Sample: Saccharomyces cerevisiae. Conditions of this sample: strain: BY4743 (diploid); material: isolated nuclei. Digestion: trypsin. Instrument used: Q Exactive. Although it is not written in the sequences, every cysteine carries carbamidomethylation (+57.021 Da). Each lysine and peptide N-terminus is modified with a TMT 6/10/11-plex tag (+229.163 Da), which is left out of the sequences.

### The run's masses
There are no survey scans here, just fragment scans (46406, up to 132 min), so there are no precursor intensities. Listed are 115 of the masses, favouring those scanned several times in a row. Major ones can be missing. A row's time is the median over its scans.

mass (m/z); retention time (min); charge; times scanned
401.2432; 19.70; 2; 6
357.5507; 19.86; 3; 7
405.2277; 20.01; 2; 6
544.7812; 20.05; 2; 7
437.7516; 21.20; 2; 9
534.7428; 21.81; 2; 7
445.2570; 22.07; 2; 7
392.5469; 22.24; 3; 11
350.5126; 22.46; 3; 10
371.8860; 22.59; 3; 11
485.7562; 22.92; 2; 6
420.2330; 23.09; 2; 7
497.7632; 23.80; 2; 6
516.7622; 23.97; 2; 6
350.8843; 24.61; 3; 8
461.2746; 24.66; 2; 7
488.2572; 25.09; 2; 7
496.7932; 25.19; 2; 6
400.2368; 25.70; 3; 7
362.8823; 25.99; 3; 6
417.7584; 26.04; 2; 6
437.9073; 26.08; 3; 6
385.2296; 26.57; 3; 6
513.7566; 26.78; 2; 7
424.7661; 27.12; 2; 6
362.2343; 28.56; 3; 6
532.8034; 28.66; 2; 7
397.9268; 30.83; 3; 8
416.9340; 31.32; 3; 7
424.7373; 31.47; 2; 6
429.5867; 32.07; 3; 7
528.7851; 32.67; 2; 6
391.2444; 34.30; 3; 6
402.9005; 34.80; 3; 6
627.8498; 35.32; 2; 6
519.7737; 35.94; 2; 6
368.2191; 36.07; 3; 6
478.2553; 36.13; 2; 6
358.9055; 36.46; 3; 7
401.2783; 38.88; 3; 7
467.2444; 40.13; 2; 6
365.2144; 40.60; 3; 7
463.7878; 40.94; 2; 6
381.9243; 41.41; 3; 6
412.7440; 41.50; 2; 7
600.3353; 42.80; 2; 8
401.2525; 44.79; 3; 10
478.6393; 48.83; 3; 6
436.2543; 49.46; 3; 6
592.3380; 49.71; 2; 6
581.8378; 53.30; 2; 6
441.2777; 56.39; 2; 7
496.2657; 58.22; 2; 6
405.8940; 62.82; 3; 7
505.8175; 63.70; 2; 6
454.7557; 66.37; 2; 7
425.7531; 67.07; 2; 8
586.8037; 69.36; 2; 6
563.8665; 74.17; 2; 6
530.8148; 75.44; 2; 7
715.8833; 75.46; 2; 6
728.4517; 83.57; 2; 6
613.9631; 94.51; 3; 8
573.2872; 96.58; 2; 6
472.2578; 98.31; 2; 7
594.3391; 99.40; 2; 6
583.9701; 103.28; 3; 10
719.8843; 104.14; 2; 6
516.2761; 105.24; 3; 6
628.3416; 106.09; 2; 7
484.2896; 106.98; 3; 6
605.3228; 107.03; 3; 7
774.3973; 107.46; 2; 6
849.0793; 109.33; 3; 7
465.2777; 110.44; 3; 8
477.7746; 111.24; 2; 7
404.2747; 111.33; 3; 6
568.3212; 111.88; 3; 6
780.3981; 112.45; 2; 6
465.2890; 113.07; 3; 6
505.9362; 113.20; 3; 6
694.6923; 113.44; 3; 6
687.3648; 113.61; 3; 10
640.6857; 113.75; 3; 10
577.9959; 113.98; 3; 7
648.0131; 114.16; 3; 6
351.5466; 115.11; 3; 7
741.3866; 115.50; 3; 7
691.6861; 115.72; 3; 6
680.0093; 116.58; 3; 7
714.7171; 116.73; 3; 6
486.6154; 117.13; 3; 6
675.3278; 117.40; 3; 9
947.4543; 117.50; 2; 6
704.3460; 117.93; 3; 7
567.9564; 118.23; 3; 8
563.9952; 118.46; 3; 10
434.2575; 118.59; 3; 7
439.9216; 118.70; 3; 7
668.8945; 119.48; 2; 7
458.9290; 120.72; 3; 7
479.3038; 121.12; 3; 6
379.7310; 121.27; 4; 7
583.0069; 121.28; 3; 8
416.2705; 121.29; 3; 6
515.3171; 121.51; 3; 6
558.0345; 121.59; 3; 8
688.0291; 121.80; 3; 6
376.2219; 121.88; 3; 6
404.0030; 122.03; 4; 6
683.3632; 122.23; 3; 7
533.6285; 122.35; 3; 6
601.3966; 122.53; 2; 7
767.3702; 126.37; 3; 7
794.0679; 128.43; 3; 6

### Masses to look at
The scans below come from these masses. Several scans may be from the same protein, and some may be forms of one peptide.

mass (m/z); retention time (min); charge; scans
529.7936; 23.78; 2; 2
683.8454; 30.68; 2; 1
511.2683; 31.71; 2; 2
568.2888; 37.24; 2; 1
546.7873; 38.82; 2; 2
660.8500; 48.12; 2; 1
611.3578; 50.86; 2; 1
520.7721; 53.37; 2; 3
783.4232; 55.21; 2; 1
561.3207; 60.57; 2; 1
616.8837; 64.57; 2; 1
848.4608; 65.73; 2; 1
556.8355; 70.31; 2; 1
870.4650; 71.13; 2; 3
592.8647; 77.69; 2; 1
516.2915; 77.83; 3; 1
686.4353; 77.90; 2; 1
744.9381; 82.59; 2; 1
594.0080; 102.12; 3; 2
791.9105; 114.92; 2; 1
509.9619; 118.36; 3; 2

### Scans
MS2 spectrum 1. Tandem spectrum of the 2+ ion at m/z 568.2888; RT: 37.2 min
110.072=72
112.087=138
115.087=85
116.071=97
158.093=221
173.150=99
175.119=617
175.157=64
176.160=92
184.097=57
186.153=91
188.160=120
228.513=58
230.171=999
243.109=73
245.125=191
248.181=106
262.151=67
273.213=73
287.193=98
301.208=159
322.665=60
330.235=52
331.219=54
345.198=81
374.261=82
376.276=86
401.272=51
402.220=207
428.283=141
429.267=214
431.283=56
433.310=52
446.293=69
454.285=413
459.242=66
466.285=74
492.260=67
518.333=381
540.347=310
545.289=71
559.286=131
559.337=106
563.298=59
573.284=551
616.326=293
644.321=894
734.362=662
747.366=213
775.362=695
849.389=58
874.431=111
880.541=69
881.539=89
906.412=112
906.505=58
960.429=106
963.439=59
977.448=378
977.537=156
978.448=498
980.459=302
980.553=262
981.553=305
Proposed peptide: GDGNAMVSR (firm, 99%)
Protein: Succinate dehydrogenase [ubiquinone] flavoprotein subunit, mitochondrial (SDH1, Q00711) (or a close relative)
Fragment matches: [(112.09, "immonium R-17"), (158.09, "y1-17"), (175.12, "y1"), (230.17, "intact tag"), (243.11, "int. GNA"), (245.13, "y2-17"), (262.15, "y2"), (287.19, "b1"), (402.22, "b2"), (459.24, "b3"), (492.26, "y4"), (545.29, "y5-18"), (559.29, "prec-18(2+)"), (563.30, "y5"), (573.28, "b4"), (616.33, "a5"), (644.32, "b5"), (734.36, "y7"), (747.37, "a6"), (775.36, "b6"), (849.39, "y8"), (874.43, "b7")]

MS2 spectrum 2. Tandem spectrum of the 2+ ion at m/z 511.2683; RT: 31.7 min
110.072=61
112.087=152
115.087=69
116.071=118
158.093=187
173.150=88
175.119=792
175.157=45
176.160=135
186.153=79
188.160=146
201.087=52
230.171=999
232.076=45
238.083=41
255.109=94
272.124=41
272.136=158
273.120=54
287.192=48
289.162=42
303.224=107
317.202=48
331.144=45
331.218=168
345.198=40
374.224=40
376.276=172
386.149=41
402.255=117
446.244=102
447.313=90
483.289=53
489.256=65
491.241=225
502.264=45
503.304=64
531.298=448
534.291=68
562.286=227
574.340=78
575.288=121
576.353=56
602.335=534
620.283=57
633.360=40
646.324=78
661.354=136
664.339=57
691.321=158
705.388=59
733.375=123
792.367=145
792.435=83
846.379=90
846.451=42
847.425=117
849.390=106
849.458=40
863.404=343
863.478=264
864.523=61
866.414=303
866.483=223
Proposed peptide: TCAVADR (good, 95%)
Protein: Succinate dehydrogenase [ubiquinone] flavoprotein subunit, mitochondrial (SDH1, Q00711) (or a close relative)
Fragment matches: [(112.09, "immonium R-17"), (158.09, "y1-17"), (175.12, "y1"), (230.17, "intact tag"), (272.14, "y2-18"), (273.12, "y2-17"), (303.22, "a1"), (331.14, "int. CAV"), (331.22, "b1"), (502.26, "prec-18(2+)"), (534.29, "a3"), (562.29, "b3"), (633.36, "a4"), (661.35, "b4"), (691.32, "y6"), (847.43, "b6")]

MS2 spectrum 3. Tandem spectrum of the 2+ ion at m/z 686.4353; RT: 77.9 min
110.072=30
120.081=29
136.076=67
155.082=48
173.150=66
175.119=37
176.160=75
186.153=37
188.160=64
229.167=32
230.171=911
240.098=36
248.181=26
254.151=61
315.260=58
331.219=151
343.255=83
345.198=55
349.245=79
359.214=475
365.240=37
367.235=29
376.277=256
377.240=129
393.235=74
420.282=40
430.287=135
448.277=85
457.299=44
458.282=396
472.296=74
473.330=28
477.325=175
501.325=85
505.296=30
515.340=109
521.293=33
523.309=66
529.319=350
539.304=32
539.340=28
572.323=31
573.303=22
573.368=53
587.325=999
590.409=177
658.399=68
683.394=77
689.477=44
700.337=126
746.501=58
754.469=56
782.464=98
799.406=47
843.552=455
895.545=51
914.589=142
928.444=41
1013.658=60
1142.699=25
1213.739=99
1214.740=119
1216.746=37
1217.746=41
Proposed peptide: EVAPGVLTK (firm, 99%)
Protein: Citrate synthase, mitochondrial (CIT1, P00890)
Fragment matches: [(155.08, "int. PG"), (230.17, "intact tag"), (254.15, "int. PGV"), (331.22, "a1"), (359.21, "b1"), (365.24, "y5-17(2+)"), (367.24, "int. PGVL"), (376.28, "y1"), (430.29, "a2"), (458.28, "b2"), (477.33, "y2"), (501.33, "a3"), (529.32, "b3"), (590.41, "y3"), (683.39, "b5"), (689.48, "y4"), (746.50, "y5"), (754.47, "a6"), (782.46, "b6"), (843.55, "y6"), (895.55, "b7"), (914.59, "y7"), (1013.66, "y8")]

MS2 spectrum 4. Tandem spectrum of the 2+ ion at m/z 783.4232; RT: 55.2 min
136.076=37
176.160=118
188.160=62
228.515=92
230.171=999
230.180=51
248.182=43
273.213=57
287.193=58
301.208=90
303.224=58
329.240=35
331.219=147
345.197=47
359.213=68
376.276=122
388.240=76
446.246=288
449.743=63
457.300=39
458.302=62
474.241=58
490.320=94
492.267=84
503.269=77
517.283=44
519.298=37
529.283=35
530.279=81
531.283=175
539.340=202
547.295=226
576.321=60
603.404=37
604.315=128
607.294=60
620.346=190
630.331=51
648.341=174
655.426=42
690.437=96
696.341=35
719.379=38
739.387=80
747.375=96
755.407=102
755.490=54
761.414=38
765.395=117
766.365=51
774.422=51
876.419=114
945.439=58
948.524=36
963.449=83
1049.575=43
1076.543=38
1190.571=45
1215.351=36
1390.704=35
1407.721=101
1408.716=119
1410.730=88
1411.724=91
Proposed peptide: GTETEESINK (firm, 99%)
Protein: Guanylate kinase (GUK1, P15454)
Fragment matches: [(230.17, "intact tag"), (287.19, "b1"), (376.28, "y1"), (388.24, "b2"), (490.32, "y2"), (517.28, "b3"), (603.40, "y3"), (690.44, "y4"), (719.38, "a5"), (747.38, "b5"), (774.42, "prec-18(2+)"), (876.42, "b6"), (945.44, "b7-18"), (948.52, "y6"), (963.45, "b7"), (1049.58, "y7"), (1076.54, "b8"), (1190.57, "b9")]

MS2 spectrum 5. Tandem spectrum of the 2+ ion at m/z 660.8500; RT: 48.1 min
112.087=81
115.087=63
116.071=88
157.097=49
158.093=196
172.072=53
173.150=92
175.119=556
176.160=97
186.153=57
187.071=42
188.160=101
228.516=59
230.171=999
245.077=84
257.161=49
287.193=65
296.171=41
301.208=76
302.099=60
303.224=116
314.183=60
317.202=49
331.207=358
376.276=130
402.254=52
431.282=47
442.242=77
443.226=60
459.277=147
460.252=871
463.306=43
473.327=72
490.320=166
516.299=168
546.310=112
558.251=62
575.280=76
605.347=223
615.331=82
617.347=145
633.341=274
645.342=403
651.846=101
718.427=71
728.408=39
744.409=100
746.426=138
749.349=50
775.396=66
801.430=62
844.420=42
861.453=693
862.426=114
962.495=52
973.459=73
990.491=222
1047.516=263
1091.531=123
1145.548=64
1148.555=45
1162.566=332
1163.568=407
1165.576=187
Proposed peptide: TQSSLDEGVR (firm, 99%)
Protein: Succinate dehydrogenase [ubiquinone] flavoprotein subunit, mitochondrial (SDH1, Q00711)
Fragment matches: [(112.09, "immonium R-17"), (157.10, "int. GV"), (158.09, "y1-17"), (175.12, "y1"), (187.07, "int. EG"), (230.17, "intact tag"), (245.08, "int. DE"), (257.16, "y2-17"), (302.10, "int. DEG"), (303.22, "a1"), (314.18, "y3-17"), (331.21, "y3"), (431.28, "a2"), (442.24, "y4-18"), (443.23, "y4-17"), (459.28, "b2"), (460.25, "y4"), (546.31, "b3"), (558.25, "y5-17"), (575.28, "y5"), (605.35, "a4"), (615.33, "b4-18"), (633.34, "b4"), (651.85, "prec-18(2+)"), (718.43, "a5"), (728.41, "b5-18"), (746.43, "b5"), (775.40, "y7"), (844.42, "b6-17"), (861.45, "b6"), (862.43, "y8"), (962.50, "a7"), (990.49, "b7"), (1047.52, "b8")]

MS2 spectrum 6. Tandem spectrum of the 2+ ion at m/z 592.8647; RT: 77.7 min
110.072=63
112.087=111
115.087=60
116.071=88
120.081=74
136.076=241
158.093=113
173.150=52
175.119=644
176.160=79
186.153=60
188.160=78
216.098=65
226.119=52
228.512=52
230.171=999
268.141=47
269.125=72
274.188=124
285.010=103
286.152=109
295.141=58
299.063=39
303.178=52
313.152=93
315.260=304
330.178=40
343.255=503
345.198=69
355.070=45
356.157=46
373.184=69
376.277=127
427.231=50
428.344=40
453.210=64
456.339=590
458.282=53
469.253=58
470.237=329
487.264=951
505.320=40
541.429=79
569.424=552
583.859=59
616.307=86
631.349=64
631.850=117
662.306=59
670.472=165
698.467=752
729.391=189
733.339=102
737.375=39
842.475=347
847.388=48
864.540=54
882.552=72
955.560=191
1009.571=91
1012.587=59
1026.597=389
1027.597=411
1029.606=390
Proposed peptide: LLLEPSQR (firm, 99%)
Protein: Dynamin-related protein DNM1 (DNM1, P54861)
Fragment matches: [(112.09, "immonium R-17"), (158.09, "y1-17"), (175.12, "y1"), (216.10, "int. SQ"), (230.17, "intact tag"), (286.15, "y2-17"), (295.14, "int. PSQ-18"), (303.18, "y2"), (313.15, "int. PSQ"), (315.26, "a1"), (343.26, "b1"), (373.18, "y3-17"), (428.34, "a2"), (456.34, "b2"), (469.25, "y4-18"), (470.24, "y4-17"), (487.26, "y4"), (541.43, "a3"), (569.42, "b3"), (583.86, "prec-18(2+)"), (616.31, "y5"), (670.47, "a4"), (698.47, "b4"), (729.39, "y6"), (842.48, "y7"), (864.54, "b6-18"), (882.55, "b6")]

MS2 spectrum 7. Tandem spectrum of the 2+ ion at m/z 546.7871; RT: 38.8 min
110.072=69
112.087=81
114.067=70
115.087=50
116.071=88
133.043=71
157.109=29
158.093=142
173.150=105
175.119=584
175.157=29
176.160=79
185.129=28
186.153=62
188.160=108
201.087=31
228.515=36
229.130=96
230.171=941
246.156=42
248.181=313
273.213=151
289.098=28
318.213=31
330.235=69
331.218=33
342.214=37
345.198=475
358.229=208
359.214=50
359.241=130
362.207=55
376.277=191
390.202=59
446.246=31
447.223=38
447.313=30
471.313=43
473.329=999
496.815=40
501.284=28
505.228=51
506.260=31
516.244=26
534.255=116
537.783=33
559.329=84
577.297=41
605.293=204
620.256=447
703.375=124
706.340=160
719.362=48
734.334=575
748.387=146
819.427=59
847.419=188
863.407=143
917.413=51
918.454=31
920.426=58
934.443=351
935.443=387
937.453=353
Proposed peptide: CGSAELAR (firm, 99%)
Protein: Dynamin-related protein DNM1 (DNM1, P54861)
Fragment matches: [(112.09, "immonium R-17"), (133.04, "immonium C(cam)"), (157.11, "y1-18"), (158.09, "y1-17"), (175.12, "y1"), (229.13, "y2-17"), (230.17, "intact tag"), (246.16, "y2"), (342.21, "y3-17"), (359.24, "y3"), (362.21, "a1"), (390.20, "b1"), (447.22, "b2"), (506.26, "a3"), (516.24, "b3-18"), (534.26, "b3"), (537.78, "prec-18(2+)"), (577.30, "a4"), (605.29, "b4"), (703.38, "y7"), (706.34, "a5"), (734.33, "b5"), (819.43, "a6"), (847.42, "b6"), (918.45, "b7")]

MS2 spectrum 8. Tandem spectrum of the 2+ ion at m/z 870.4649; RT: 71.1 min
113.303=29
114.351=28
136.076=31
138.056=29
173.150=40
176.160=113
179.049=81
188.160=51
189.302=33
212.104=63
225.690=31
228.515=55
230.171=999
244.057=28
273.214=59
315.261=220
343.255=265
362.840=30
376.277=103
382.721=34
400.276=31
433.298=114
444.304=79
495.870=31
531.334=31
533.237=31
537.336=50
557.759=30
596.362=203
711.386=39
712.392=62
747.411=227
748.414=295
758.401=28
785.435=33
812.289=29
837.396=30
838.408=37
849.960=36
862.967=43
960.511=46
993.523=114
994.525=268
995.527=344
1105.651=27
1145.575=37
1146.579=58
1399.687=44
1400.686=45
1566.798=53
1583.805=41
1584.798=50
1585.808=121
Proposed peptide: ITSTDPNADYGK (firm, 99%)
Protein: Citrate synthase, mitochondrial (CIT1, P00890)
Fragment matches: [(136.08, "immonium Y"), (230.17, "intact tag"), (315.26, "a1"), (343.26, "b1"), (376.28, "y1"), (433.30, "y2"), (444.30, "b2"), (531.33, "b3"), (596.36, "y3"), (711.39, "y4"), (747.41, "b5"), (993.52, "y7")]

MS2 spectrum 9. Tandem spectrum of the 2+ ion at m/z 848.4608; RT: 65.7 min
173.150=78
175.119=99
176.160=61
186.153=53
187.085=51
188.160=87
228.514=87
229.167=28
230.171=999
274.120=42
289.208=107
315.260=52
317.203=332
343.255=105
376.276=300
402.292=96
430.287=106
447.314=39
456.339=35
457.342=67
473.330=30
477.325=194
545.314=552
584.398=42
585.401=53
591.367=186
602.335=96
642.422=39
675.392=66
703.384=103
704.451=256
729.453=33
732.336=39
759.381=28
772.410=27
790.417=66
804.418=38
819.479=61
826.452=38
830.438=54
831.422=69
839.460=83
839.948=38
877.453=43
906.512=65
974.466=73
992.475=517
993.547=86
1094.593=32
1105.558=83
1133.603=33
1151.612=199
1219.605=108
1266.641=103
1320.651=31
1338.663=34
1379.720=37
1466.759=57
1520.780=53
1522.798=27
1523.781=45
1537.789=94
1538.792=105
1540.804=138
Proposed peptide: SIDGTSSDINTK (firm, 99%)
Protein: Dynamin-related protein DNM1 (DNM1, P54861)
Fragment matches: [(230.17, "intact tag"), (289.21, "a1"), (317.20, "b1"), (376.28, "y1"), (402.29, "a2"), (430.29, "b2"), (477.33, "y2"), (545.31, "b3"), (591.37, "y3"), (602.34, "b4"), (675.39, "a5"), (703.38, "b5"), (704.45, "y4"), (772.41, "b6-18"), (790.42, "b6"), (819.48, "y5"), (839.46, "prec-18(2+)"), (839.95, "prec-17(2+)"), (877.45, "b7"), (906.51, "y6"), (974.47, "b8-18"), (992.48, "b8"), (993.55, "y7"), (1094.59, "y8"), (1105.56, "b9"), (1133.60, "y9-18"), (1151.61, "y9"), (1219.61, "b10"), (1266.64, "y10"), (1320.65, "b11"), (1379.72, "y11")]

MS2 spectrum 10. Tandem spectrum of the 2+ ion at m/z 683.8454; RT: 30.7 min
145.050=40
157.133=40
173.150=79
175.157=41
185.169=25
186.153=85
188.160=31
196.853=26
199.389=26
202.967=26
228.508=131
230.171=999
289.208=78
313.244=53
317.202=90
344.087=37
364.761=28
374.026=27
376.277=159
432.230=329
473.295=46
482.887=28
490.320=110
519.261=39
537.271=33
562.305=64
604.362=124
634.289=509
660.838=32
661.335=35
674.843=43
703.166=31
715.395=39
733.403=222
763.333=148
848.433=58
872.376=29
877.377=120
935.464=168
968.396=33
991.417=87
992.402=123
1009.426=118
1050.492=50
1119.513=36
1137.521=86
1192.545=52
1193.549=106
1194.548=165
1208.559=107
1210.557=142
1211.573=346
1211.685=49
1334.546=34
Proposed peptide: SDSDENNK (firm, 99%)
Protein: Phospholipid:diacylglycerol acyltransferase (LRO1, P40345)
Fragment matches: [(230.17, "intact tag"), (289.21, "a1"), (317.20, "b1"), (376.28, "y1"), (432.23, "b2"), (473.30, "y2-17"), (490.32, "y2"), (519.26, "b3"), (604.36, "y3"), (634.29, "b4"), (674.84, "prec-18(2+)"), (715.40, "y4-18"), (733.40, "y4"), (763.33, "b5"), (848.43, "y5"), (877.38, "b6"), (935.46, "y6"), (991.42, "b7"), (1050.49, "y7")]

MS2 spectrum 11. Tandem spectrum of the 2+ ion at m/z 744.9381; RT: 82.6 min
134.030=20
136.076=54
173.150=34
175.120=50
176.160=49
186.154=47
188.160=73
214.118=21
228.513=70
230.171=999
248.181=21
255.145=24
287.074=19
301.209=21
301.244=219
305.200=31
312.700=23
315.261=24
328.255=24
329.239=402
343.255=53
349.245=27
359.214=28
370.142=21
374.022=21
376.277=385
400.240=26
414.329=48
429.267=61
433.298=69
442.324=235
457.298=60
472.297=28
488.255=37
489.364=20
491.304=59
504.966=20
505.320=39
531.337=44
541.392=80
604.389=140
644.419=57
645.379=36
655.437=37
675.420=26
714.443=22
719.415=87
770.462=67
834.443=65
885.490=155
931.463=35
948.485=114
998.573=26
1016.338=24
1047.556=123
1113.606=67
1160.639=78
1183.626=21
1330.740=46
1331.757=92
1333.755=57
Proposed peptide: VIVNDDLDK (firm, 99%)
Protein: Guanylate kinase (GUK1, P15454)
Fragment matches: [(214.12, "int. VN"), (230.17, "intact tag"), (301.24, "a1"), (329.24, "b1"), (376.28, "y1"), (414.33, "a2"), (442.32, "b2"), (491.30, "y2"), (541.39, "b3"), (604.39, "y3"), (655.44, "b4"), (719.42, "y4"), (770.46, "b5"), (834.44, "y5"), (885.49, "b6"), (931.46, "y6-17"), (948.49, "y6"), (998.57, "b7"), (1047.56, "y7"), (1113.61, "b8"), (1160.64, "y8")]

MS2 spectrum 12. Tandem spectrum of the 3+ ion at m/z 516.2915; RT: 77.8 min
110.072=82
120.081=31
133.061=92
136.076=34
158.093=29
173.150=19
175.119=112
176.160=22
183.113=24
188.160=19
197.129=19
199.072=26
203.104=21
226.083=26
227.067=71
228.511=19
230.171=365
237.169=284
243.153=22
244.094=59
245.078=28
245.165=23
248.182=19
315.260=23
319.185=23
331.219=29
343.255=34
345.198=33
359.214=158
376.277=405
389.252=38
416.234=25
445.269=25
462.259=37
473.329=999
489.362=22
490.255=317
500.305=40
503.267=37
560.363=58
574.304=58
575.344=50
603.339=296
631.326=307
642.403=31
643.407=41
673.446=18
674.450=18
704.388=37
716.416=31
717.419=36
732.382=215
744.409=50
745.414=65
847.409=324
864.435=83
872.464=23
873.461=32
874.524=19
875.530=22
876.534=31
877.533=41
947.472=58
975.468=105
Proposed peptide: EMIEDQVPK (firm, 99%)
Protein: Dynamin-related protein DNM1 (DNM1, P54861)
Fragment matches: [(197.13, "int. VP"), (227.07, "int. ED-18"), (230.17, "intact tag"), (237.17, "y2(2+)"), (244.09, "int. DQ"), (245.08, "int. ED"), (331.22, "a1"), (359.21, "b1"), (376.28, "y1"), (462.26, "a2"), (473.33, "y2"), (490.26, "b2"), (575.34, "a3"), (603.34, "b3"), (704.39, "a4"), (732.38, "b4"), (847.41, "b5"), (947.47, "a6"), (975.47, "b6")]

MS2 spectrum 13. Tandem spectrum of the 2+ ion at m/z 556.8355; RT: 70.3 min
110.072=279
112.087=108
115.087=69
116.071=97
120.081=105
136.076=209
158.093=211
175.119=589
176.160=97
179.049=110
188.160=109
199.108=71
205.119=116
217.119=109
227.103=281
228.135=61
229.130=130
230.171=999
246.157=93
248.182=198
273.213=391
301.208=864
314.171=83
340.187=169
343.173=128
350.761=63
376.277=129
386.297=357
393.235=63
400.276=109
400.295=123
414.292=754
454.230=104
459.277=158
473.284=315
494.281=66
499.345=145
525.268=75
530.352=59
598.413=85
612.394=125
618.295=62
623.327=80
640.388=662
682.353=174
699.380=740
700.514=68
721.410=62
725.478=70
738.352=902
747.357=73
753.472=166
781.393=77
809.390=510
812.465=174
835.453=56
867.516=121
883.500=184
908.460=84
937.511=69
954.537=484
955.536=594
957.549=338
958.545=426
Proposed peptide: AIPELNAR (firm, 99%)
Protein: Guanylate kinase (GUK1, P15454)
Fragment matches: [(112.09, "immonium R-17"), (158.09, "y1-17"), (175.12, "y1"), (199.11, "int. PE-28"), (227.10, "int. PE"), (228.14, "int. LN"), (229.13, "y2-17"), (230.17, "intact tag"), (246.16, "y2"), (273.21, "a1"), (301.21, "b1"), (340.19, "int. IPE"), (343.17, "y3-17"), (386.30, "a2"), (414.29, "b2"), (454.23, "int. PELN"), (473.28, "y4"), (525.27, "int. PELNA"), (612.39, "a4"), (640.39, "b4"), (682.35, "y6-17"), (699.38, "y6"), (725.48, "a5"), (753.47, "b5"), (812.47, "y7"), (867.52, "b6")]

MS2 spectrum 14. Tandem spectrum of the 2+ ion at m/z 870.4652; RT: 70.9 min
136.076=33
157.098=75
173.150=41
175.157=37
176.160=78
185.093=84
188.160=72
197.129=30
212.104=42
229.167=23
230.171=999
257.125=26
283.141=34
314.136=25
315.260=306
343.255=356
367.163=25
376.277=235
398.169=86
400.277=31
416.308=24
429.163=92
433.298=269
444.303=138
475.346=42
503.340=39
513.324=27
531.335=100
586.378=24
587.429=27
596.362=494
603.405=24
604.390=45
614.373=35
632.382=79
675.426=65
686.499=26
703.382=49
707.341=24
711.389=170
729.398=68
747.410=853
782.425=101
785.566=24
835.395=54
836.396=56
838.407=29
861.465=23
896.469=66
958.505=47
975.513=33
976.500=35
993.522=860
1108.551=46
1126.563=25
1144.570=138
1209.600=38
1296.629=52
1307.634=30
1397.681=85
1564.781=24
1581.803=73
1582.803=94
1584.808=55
Same precursor as scan 8 and at about the same time. The peaks in common include scan 8's b2, b3, b5, y1, y2, y3, y4 and y7.
Proposed peptide: ITSTDPNADYGK (firm, 99%)
Protein: Citrate synthase, mitochondrial (CIT1, P00890)
Fragment matches: [(136.08, "immonium Y"), (212.10, "int. PN"), (230.17, "intact tag"), (283.14, "int. PNA"), (314.14, "int. TDP"), (315.26, "a1"), (343.26, "b1"), (376.28, "y1"), (398.17, "int. DPNA"), (416.31, "a2"), (433.30, "y2"), (444.30, "b2"), (503.34, "a3"), (513.32, "b3-18"), (531.34, "b3"), (596.36, "y3"), (604.39, "a4"), (614.37, "b4-18"), (632.38, "b4"), (711.39, "y4"), (729.40, "b5-18"), (747.41, "b5"), (782.43, "y5"), (861.47, "prec-18(2+)"), (896.47, "y6"), (958.51, "b7"), (975.51, "y7-18"), (976.50, "y7-17"), (993.52, "y7"), (1108.55, "y8"), (1126.56, "b9-18"), (1144.57, "b9"), (1209.60, "y9"), (1296.63, "y10"), (1307.63, "b10"), (1397.68, "y11")]

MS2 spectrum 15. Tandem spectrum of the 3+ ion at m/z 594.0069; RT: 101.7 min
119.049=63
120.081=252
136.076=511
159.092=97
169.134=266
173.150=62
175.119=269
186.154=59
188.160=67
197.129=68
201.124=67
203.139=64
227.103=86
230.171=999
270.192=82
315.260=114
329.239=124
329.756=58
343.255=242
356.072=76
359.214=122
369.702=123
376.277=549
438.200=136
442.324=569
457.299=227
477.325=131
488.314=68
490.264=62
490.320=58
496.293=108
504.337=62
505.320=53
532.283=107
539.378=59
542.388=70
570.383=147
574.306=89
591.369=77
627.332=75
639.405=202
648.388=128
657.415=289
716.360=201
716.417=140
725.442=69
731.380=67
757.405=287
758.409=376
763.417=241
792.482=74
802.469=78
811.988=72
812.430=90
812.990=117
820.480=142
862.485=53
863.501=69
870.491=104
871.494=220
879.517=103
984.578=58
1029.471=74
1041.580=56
Proposed peptide: VPIGEQPPDIEK (tentative, 45%); else INSLTQRSSMGK (speculative, 15%)
The fragments do not clearly separate these candidates.
Protein: Dynamin-related protein DNM1 (DNM1, P54861), if the peptide is right
Fragment matches, assuming the first: [(230.17, "intact tag"), (329.24, "b1"), (376.28, "y1"), (505.32, "y2"), (539.38, "b3"), (725.44, "b5")]

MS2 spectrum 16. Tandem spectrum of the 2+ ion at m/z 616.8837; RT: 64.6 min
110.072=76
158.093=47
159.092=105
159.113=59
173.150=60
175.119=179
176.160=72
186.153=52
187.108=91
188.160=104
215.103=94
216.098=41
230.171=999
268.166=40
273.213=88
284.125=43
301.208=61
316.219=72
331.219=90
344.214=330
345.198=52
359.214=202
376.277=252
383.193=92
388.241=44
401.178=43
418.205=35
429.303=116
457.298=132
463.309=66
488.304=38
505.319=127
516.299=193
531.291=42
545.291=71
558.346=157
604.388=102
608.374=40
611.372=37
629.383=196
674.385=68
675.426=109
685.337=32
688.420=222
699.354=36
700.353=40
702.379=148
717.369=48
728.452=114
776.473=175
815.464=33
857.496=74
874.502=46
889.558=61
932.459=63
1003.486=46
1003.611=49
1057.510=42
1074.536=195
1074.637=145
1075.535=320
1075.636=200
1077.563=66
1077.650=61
Proposed peptide: NITAVEK (firm, 99%)
Protein: Succinate dehydrogenase [ubiquinone] flavoprotein subunit, mitochondrial (SDH1, Q00711)
Fragment matches: [(230.17, "intact tag"), (316.22, "a1"), (344.21, "b1"), (376.28, "y1"), (429.30, "a2"), (457.30, "b2"), (505.32, "y2"), (558.35, "b3"), (604.39, "y3"), (608.37, "prec-17(2+)"), (611.37, "b4-18"), (629.38, "b4"), (675.43, "y4"), (728.45, "b5"), (776.47, "y5"), (857.50, "b6"), (889.56, "y6")]

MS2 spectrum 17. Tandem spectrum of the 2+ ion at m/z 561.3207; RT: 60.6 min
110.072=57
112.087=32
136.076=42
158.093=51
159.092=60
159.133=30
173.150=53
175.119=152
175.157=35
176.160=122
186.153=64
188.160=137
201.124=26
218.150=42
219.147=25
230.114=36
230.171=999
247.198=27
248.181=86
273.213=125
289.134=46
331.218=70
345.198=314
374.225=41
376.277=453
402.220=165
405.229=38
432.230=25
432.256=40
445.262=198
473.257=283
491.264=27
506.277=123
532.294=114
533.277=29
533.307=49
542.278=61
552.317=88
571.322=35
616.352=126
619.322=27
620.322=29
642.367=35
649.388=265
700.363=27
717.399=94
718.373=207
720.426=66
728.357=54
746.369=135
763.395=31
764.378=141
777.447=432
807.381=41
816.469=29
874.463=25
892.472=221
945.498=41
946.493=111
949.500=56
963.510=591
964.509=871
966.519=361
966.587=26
Proposed peptide: TVADTVMR (good, 90%)
Protein: Asparagine synthetase [glutamine-hydrolyzing] 1 (ASN1, P49089)
Fragment matches: [(112.09, "immonium R-17"), (158.09, "y1-17"), (175.12, "y1"), (230.17, "intact tag"), (289.13, "y2-17"), (331.22, "b1"), (405.23, "y3"), (506.28, "y4"), (616.35, "b4"), (717.40, "b5"), (816.47, "b6")]

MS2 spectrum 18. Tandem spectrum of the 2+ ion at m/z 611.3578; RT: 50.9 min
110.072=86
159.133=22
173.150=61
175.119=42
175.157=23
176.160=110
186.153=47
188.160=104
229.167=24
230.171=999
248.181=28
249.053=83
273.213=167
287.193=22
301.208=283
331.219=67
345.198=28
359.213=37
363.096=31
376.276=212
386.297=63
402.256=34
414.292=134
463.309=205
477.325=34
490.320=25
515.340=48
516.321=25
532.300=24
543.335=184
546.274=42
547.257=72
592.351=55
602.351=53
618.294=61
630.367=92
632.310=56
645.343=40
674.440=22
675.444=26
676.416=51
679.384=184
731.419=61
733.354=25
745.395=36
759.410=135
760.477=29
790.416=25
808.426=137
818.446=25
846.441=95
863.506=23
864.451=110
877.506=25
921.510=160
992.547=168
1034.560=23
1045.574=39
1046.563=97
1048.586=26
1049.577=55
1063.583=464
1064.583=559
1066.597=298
Proposed peptide: ALESESK (firm, 99%)
Protein: Citrate synthase, mitochondrial (CIT1, P00890) (or a close relative)
Fragment matches: [(230.17, "intact tag"), (273.21, "a1"), (301.21, "b1"), (376.28, "y1"), (386.30, "a2"), (414.29, "b2"), (463.31, "y2"), (515.34, "a3"), (543.34, "b3"), (592.35, "y3"), (602.35, "prec-18(2+)"), (630.37, "b4"), (679.38, "y4"), (731.42, "a5"), (759.41, "b5"), (790.42, "y5-18"), (808.43, "y5"), (818.45, "a6"), (846.44, "b6"), (921.51, "y6")]

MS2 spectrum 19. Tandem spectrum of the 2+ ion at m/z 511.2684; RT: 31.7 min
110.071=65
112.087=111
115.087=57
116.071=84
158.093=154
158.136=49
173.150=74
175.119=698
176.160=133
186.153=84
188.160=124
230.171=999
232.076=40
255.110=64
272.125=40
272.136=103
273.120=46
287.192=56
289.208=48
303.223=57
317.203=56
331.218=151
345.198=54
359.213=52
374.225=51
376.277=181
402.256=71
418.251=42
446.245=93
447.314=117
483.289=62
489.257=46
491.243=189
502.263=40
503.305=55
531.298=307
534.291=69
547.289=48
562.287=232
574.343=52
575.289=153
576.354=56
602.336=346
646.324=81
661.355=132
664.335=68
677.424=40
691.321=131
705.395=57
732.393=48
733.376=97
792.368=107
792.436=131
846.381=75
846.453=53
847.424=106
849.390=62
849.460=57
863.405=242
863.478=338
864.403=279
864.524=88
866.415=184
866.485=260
Same precursor as scan 2 and at about the same time. Shared peaks include that scan's b1, b3, b4, b6, y1 and y6.
Proposed peptide: TCAVADR (good, 95%)
Protein: Succinate dehydrogenase [ubiquinone] flavoprotein subunit, mitochondrial (SDH1, Q00711) (or a close relative)
Fragment matches: [(112.09, "immonium R-17"), (158.09, "y1-17"), (175.12, "y1"), (230.17, "intact tag"), (272.14, "y2-18"), (273.12, "y2-17"), (303.22, "a1"), (331.22, "b1"), (502.26, "prec-18(2+)"), (534.29, "a3"), (562.29, "b3"), (661.36, "b4"), (691.32, "y6"), (732.39, "b5"), (847.42, "b6")]

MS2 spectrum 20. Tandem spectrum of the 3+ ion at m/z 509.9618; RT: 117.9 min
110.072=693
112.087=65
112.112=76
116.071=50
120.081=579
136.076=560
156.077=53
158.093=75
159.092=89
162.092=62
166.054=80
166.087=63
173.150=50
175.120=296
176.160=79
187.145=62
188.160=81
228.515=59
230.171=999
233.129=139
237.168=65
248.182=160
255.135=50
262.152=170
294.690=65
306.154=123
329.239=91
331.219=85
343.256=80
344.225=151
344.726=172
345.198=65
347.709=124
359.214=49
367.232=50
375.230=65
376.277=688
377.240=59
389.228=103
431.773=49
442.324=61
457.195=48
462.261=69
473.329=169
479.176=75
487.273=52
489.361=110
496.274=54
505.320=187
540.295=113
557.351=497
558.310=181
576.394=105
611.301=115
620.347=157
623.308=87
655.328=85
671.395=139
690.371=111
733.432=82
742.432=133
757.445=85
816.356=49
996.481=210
Proposed peptide: VIDHTLDEK (firm, 99%)
Protein: Succinate dehydrogenase [ubiquinone] flavoprotein subunit, mitochondrial (SDH1, Q00711)
Fragment matches: [(110.07, "immonium H"), (230.17, "intact tag"), (329.24, "b1"), (347.71, "b4(2+)"), (376.28, "y1"), (389.23, "b5-18(2+)"), (442.32, "b2"), (505.32, "y2"), (557.35, "b3"), (620.35, "y3"), (733.43, "y4")]

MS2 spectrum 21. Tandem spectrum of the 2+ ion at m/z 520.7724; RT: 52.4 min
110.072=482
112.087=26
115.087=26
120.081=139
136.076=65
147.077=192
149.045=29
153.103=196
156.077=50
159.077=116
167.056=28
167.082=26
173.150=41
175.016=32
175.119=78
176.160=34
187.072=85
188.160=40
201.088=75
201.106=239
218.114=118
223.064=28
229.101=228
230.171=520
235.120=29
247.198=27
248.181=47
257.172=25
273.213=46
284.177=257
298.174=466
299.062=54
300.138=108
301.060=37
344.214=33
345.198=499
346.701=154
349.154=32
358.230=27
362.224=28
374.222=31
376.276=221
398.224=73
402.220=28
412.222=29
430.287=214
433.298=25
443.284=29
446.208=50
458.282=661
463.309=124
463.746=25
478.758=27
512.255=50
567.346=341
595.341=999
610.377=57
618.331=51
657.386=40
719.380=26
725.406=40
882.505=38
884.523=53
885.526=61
Proposed peptide: DLHPMAQ (firm, 98%)
Protein: Citrate synthase, mitochondrial (CIT1, P00890) (or a close relative)
Fragment matches: [(110.07, "immonium H"), (147.08, "y1"), (201.09, "y2-17"), (201.11, "int. PM-28"), (218.11, "y2"), (229.10, "int. PM"), (230.17, "intact tag"), (235.12, "int. HP"), (300.14, "int. PMA"), (345.20, "b1"), (346.70, "b4(2+)"), (349.15, "y3"), (412.22, "b5(2+)"), (430.29, "a2"), (446.21, "y4"), (458.28, "b2"), (567.35, "a3"), (595.34, "b3")]

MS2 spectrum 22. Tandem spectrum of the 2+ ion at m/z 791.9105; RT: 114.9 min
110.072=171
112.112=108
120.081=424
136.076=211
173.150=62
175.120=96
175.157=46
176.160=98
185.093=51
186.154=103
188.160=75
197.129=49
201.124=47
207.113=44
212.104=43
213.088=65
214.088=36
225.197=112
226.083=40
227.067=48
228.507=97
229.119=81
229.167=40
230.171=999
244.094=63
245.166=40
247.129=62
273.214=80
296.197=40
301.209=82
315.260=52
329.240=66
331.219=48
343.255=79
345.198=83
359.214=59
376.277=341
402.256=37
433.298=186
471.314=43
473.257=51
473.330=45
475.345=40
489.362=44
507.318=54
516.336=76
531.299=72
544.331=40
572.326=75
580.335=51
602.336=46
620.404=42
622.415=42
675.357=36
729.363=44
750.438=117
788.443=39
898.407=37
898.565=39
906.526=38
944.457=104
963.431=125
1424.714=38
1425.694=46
Proposed peptide: ATEAMDDIMK (firm, 99%)
Protein: Dynamin-related protein DNM1 (DNM1, P54861)
Fragment matches: [(230.17, "intact tag"), (273.21, "a1"), (301.21, "b1"), (376.28, "y1"), (402.26, "b2"), (507.32, "y2"), (531.30, "b3"), (602.34, "b4"), (620.40, "y3"), (963.43, "b7")]

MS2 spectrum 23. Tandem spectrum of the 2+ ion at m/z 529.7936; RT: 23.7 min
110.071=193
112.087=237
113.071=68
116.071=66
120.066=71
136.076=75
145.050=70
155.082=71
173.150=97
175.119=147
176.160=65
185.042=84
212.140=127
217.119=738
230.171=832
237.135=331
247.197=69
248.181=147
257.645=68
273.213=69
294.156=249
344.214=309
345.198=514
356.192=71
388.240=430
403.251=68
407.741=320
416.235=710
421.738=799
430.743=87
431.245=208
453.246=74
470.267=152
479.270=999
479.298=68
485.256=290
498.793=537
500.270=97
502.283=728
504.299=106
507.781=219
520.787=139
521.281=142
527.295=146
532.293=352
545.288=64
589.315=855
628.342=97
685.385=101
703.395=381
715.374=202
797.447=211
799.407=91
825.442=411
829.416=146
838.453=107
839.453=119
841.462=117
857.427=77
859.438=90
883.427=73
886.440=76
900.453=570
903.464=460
Proposed peptide: NSTGPRPT (firm, 99%)
Protein: Dynamin-related protein DNM1 (DNM1, P54861)
Fragment matches: [(112.09, "immonium R-17"), (120.07, "y1"), (217.12, "y2"), (230.17, "intact tag"), (344.21, "b1"), (356.19, "y3-17"), (403.25, "a2"), (421.74, "b6(2+)"), (431.25, "b2"), (453.25, "y4-17"), (504.30, "a3"), (520.79, "prec-18(2+)"), (521.28, "prec-17(2+)"), (527.30, "y5"), (532.29, "b3"), (589.32, "b4"), (628.34, "y6"), (715.37, "y7"), (825.44, "b6-17")]

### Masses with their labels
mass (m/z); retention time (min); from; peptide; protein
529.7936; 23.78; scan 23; NSTGPRPT; DNM1
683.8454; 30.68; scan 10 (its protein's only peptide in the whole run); SDSDENNK; LRO1 (rests on one peptide)
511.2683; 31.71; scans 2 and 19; TCAVADR; SDH1 (or a close relative)
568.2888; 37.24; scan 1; GDGNAMVSR; SDH1 (or a close relative)
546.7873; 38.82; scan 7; CGSAELAR; DNM1
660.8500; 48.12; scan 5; TQSSLDEGVR; SDH1
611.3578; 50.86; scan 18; ALESESK; CIT1 (or a close relative)
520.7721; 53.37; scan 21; DLHPMAQ; CIT1 (or a close relative)
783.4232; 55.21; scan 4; GTETEESINK; GUK1
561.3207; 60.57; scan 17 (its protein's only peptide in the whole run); TVADTVMR; ASN1 (rests on one peptide)
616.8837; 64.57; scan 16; NITAVEK; SDH1
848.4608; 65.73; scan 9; SIDGTSSDINTK; DNM1
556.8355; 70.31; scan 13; AIPELNAR; GUK1
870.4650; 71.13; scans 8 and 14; ITSTDPNADYGK; CIT1
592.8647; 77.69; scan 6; LLLEPSQR; DNM1
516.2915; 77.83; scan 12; EMIEDQVPK; DNM1
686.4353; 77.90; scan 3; EVAPGVLTK; CIT1
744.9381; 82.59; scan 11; VIVNDDLDK; GUK1
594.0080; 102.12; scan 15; VPIGEQPPDIEK (only a guess); DNM1, if the peptide is right
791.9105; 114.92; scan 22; ATEAMDDIMK; DNM1
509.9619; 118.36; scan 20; VIDHTLDEK; SDH1

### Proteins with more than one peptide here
- Scans 1, 2, 5, 16, 19 and 20: 5 peptides of Succinate dehydrogenase [ubiquinone] flavoprotein subunit, mitochondrial (SDH1, Q00711). These scans cover residues 180-186, 265-273, 521-537 and 620-628 of its 640 residues. 2 of the peptides could also come from a close relative.
- Scans 3, 8, 14, 18 and 21: 4 peptides of Citrate synthase, mitochondrial (CIT1, P00890). These scans cover residues 173-179, 186-192, 238-249 and 393-401 of its 479 residues. 2 of the peptides could also come from a close relative.
- Scans 4, 11 and 13: 3 peptides of Guanylate kinase (GUK1, P15454). These scans cover residues 110-117, 137-146 and 166-174 of its 187 residues.
- Scans 6, 7, 9, 12, 22 and 23: 6 peptides of Dynamin-related protein DNM1 (DNM1, P54861). These scans cover residues 382-393, 433-440, 458-465, 481-488, 536-545 and 686-694 of its 757 residues. Scan 15 may belong here too.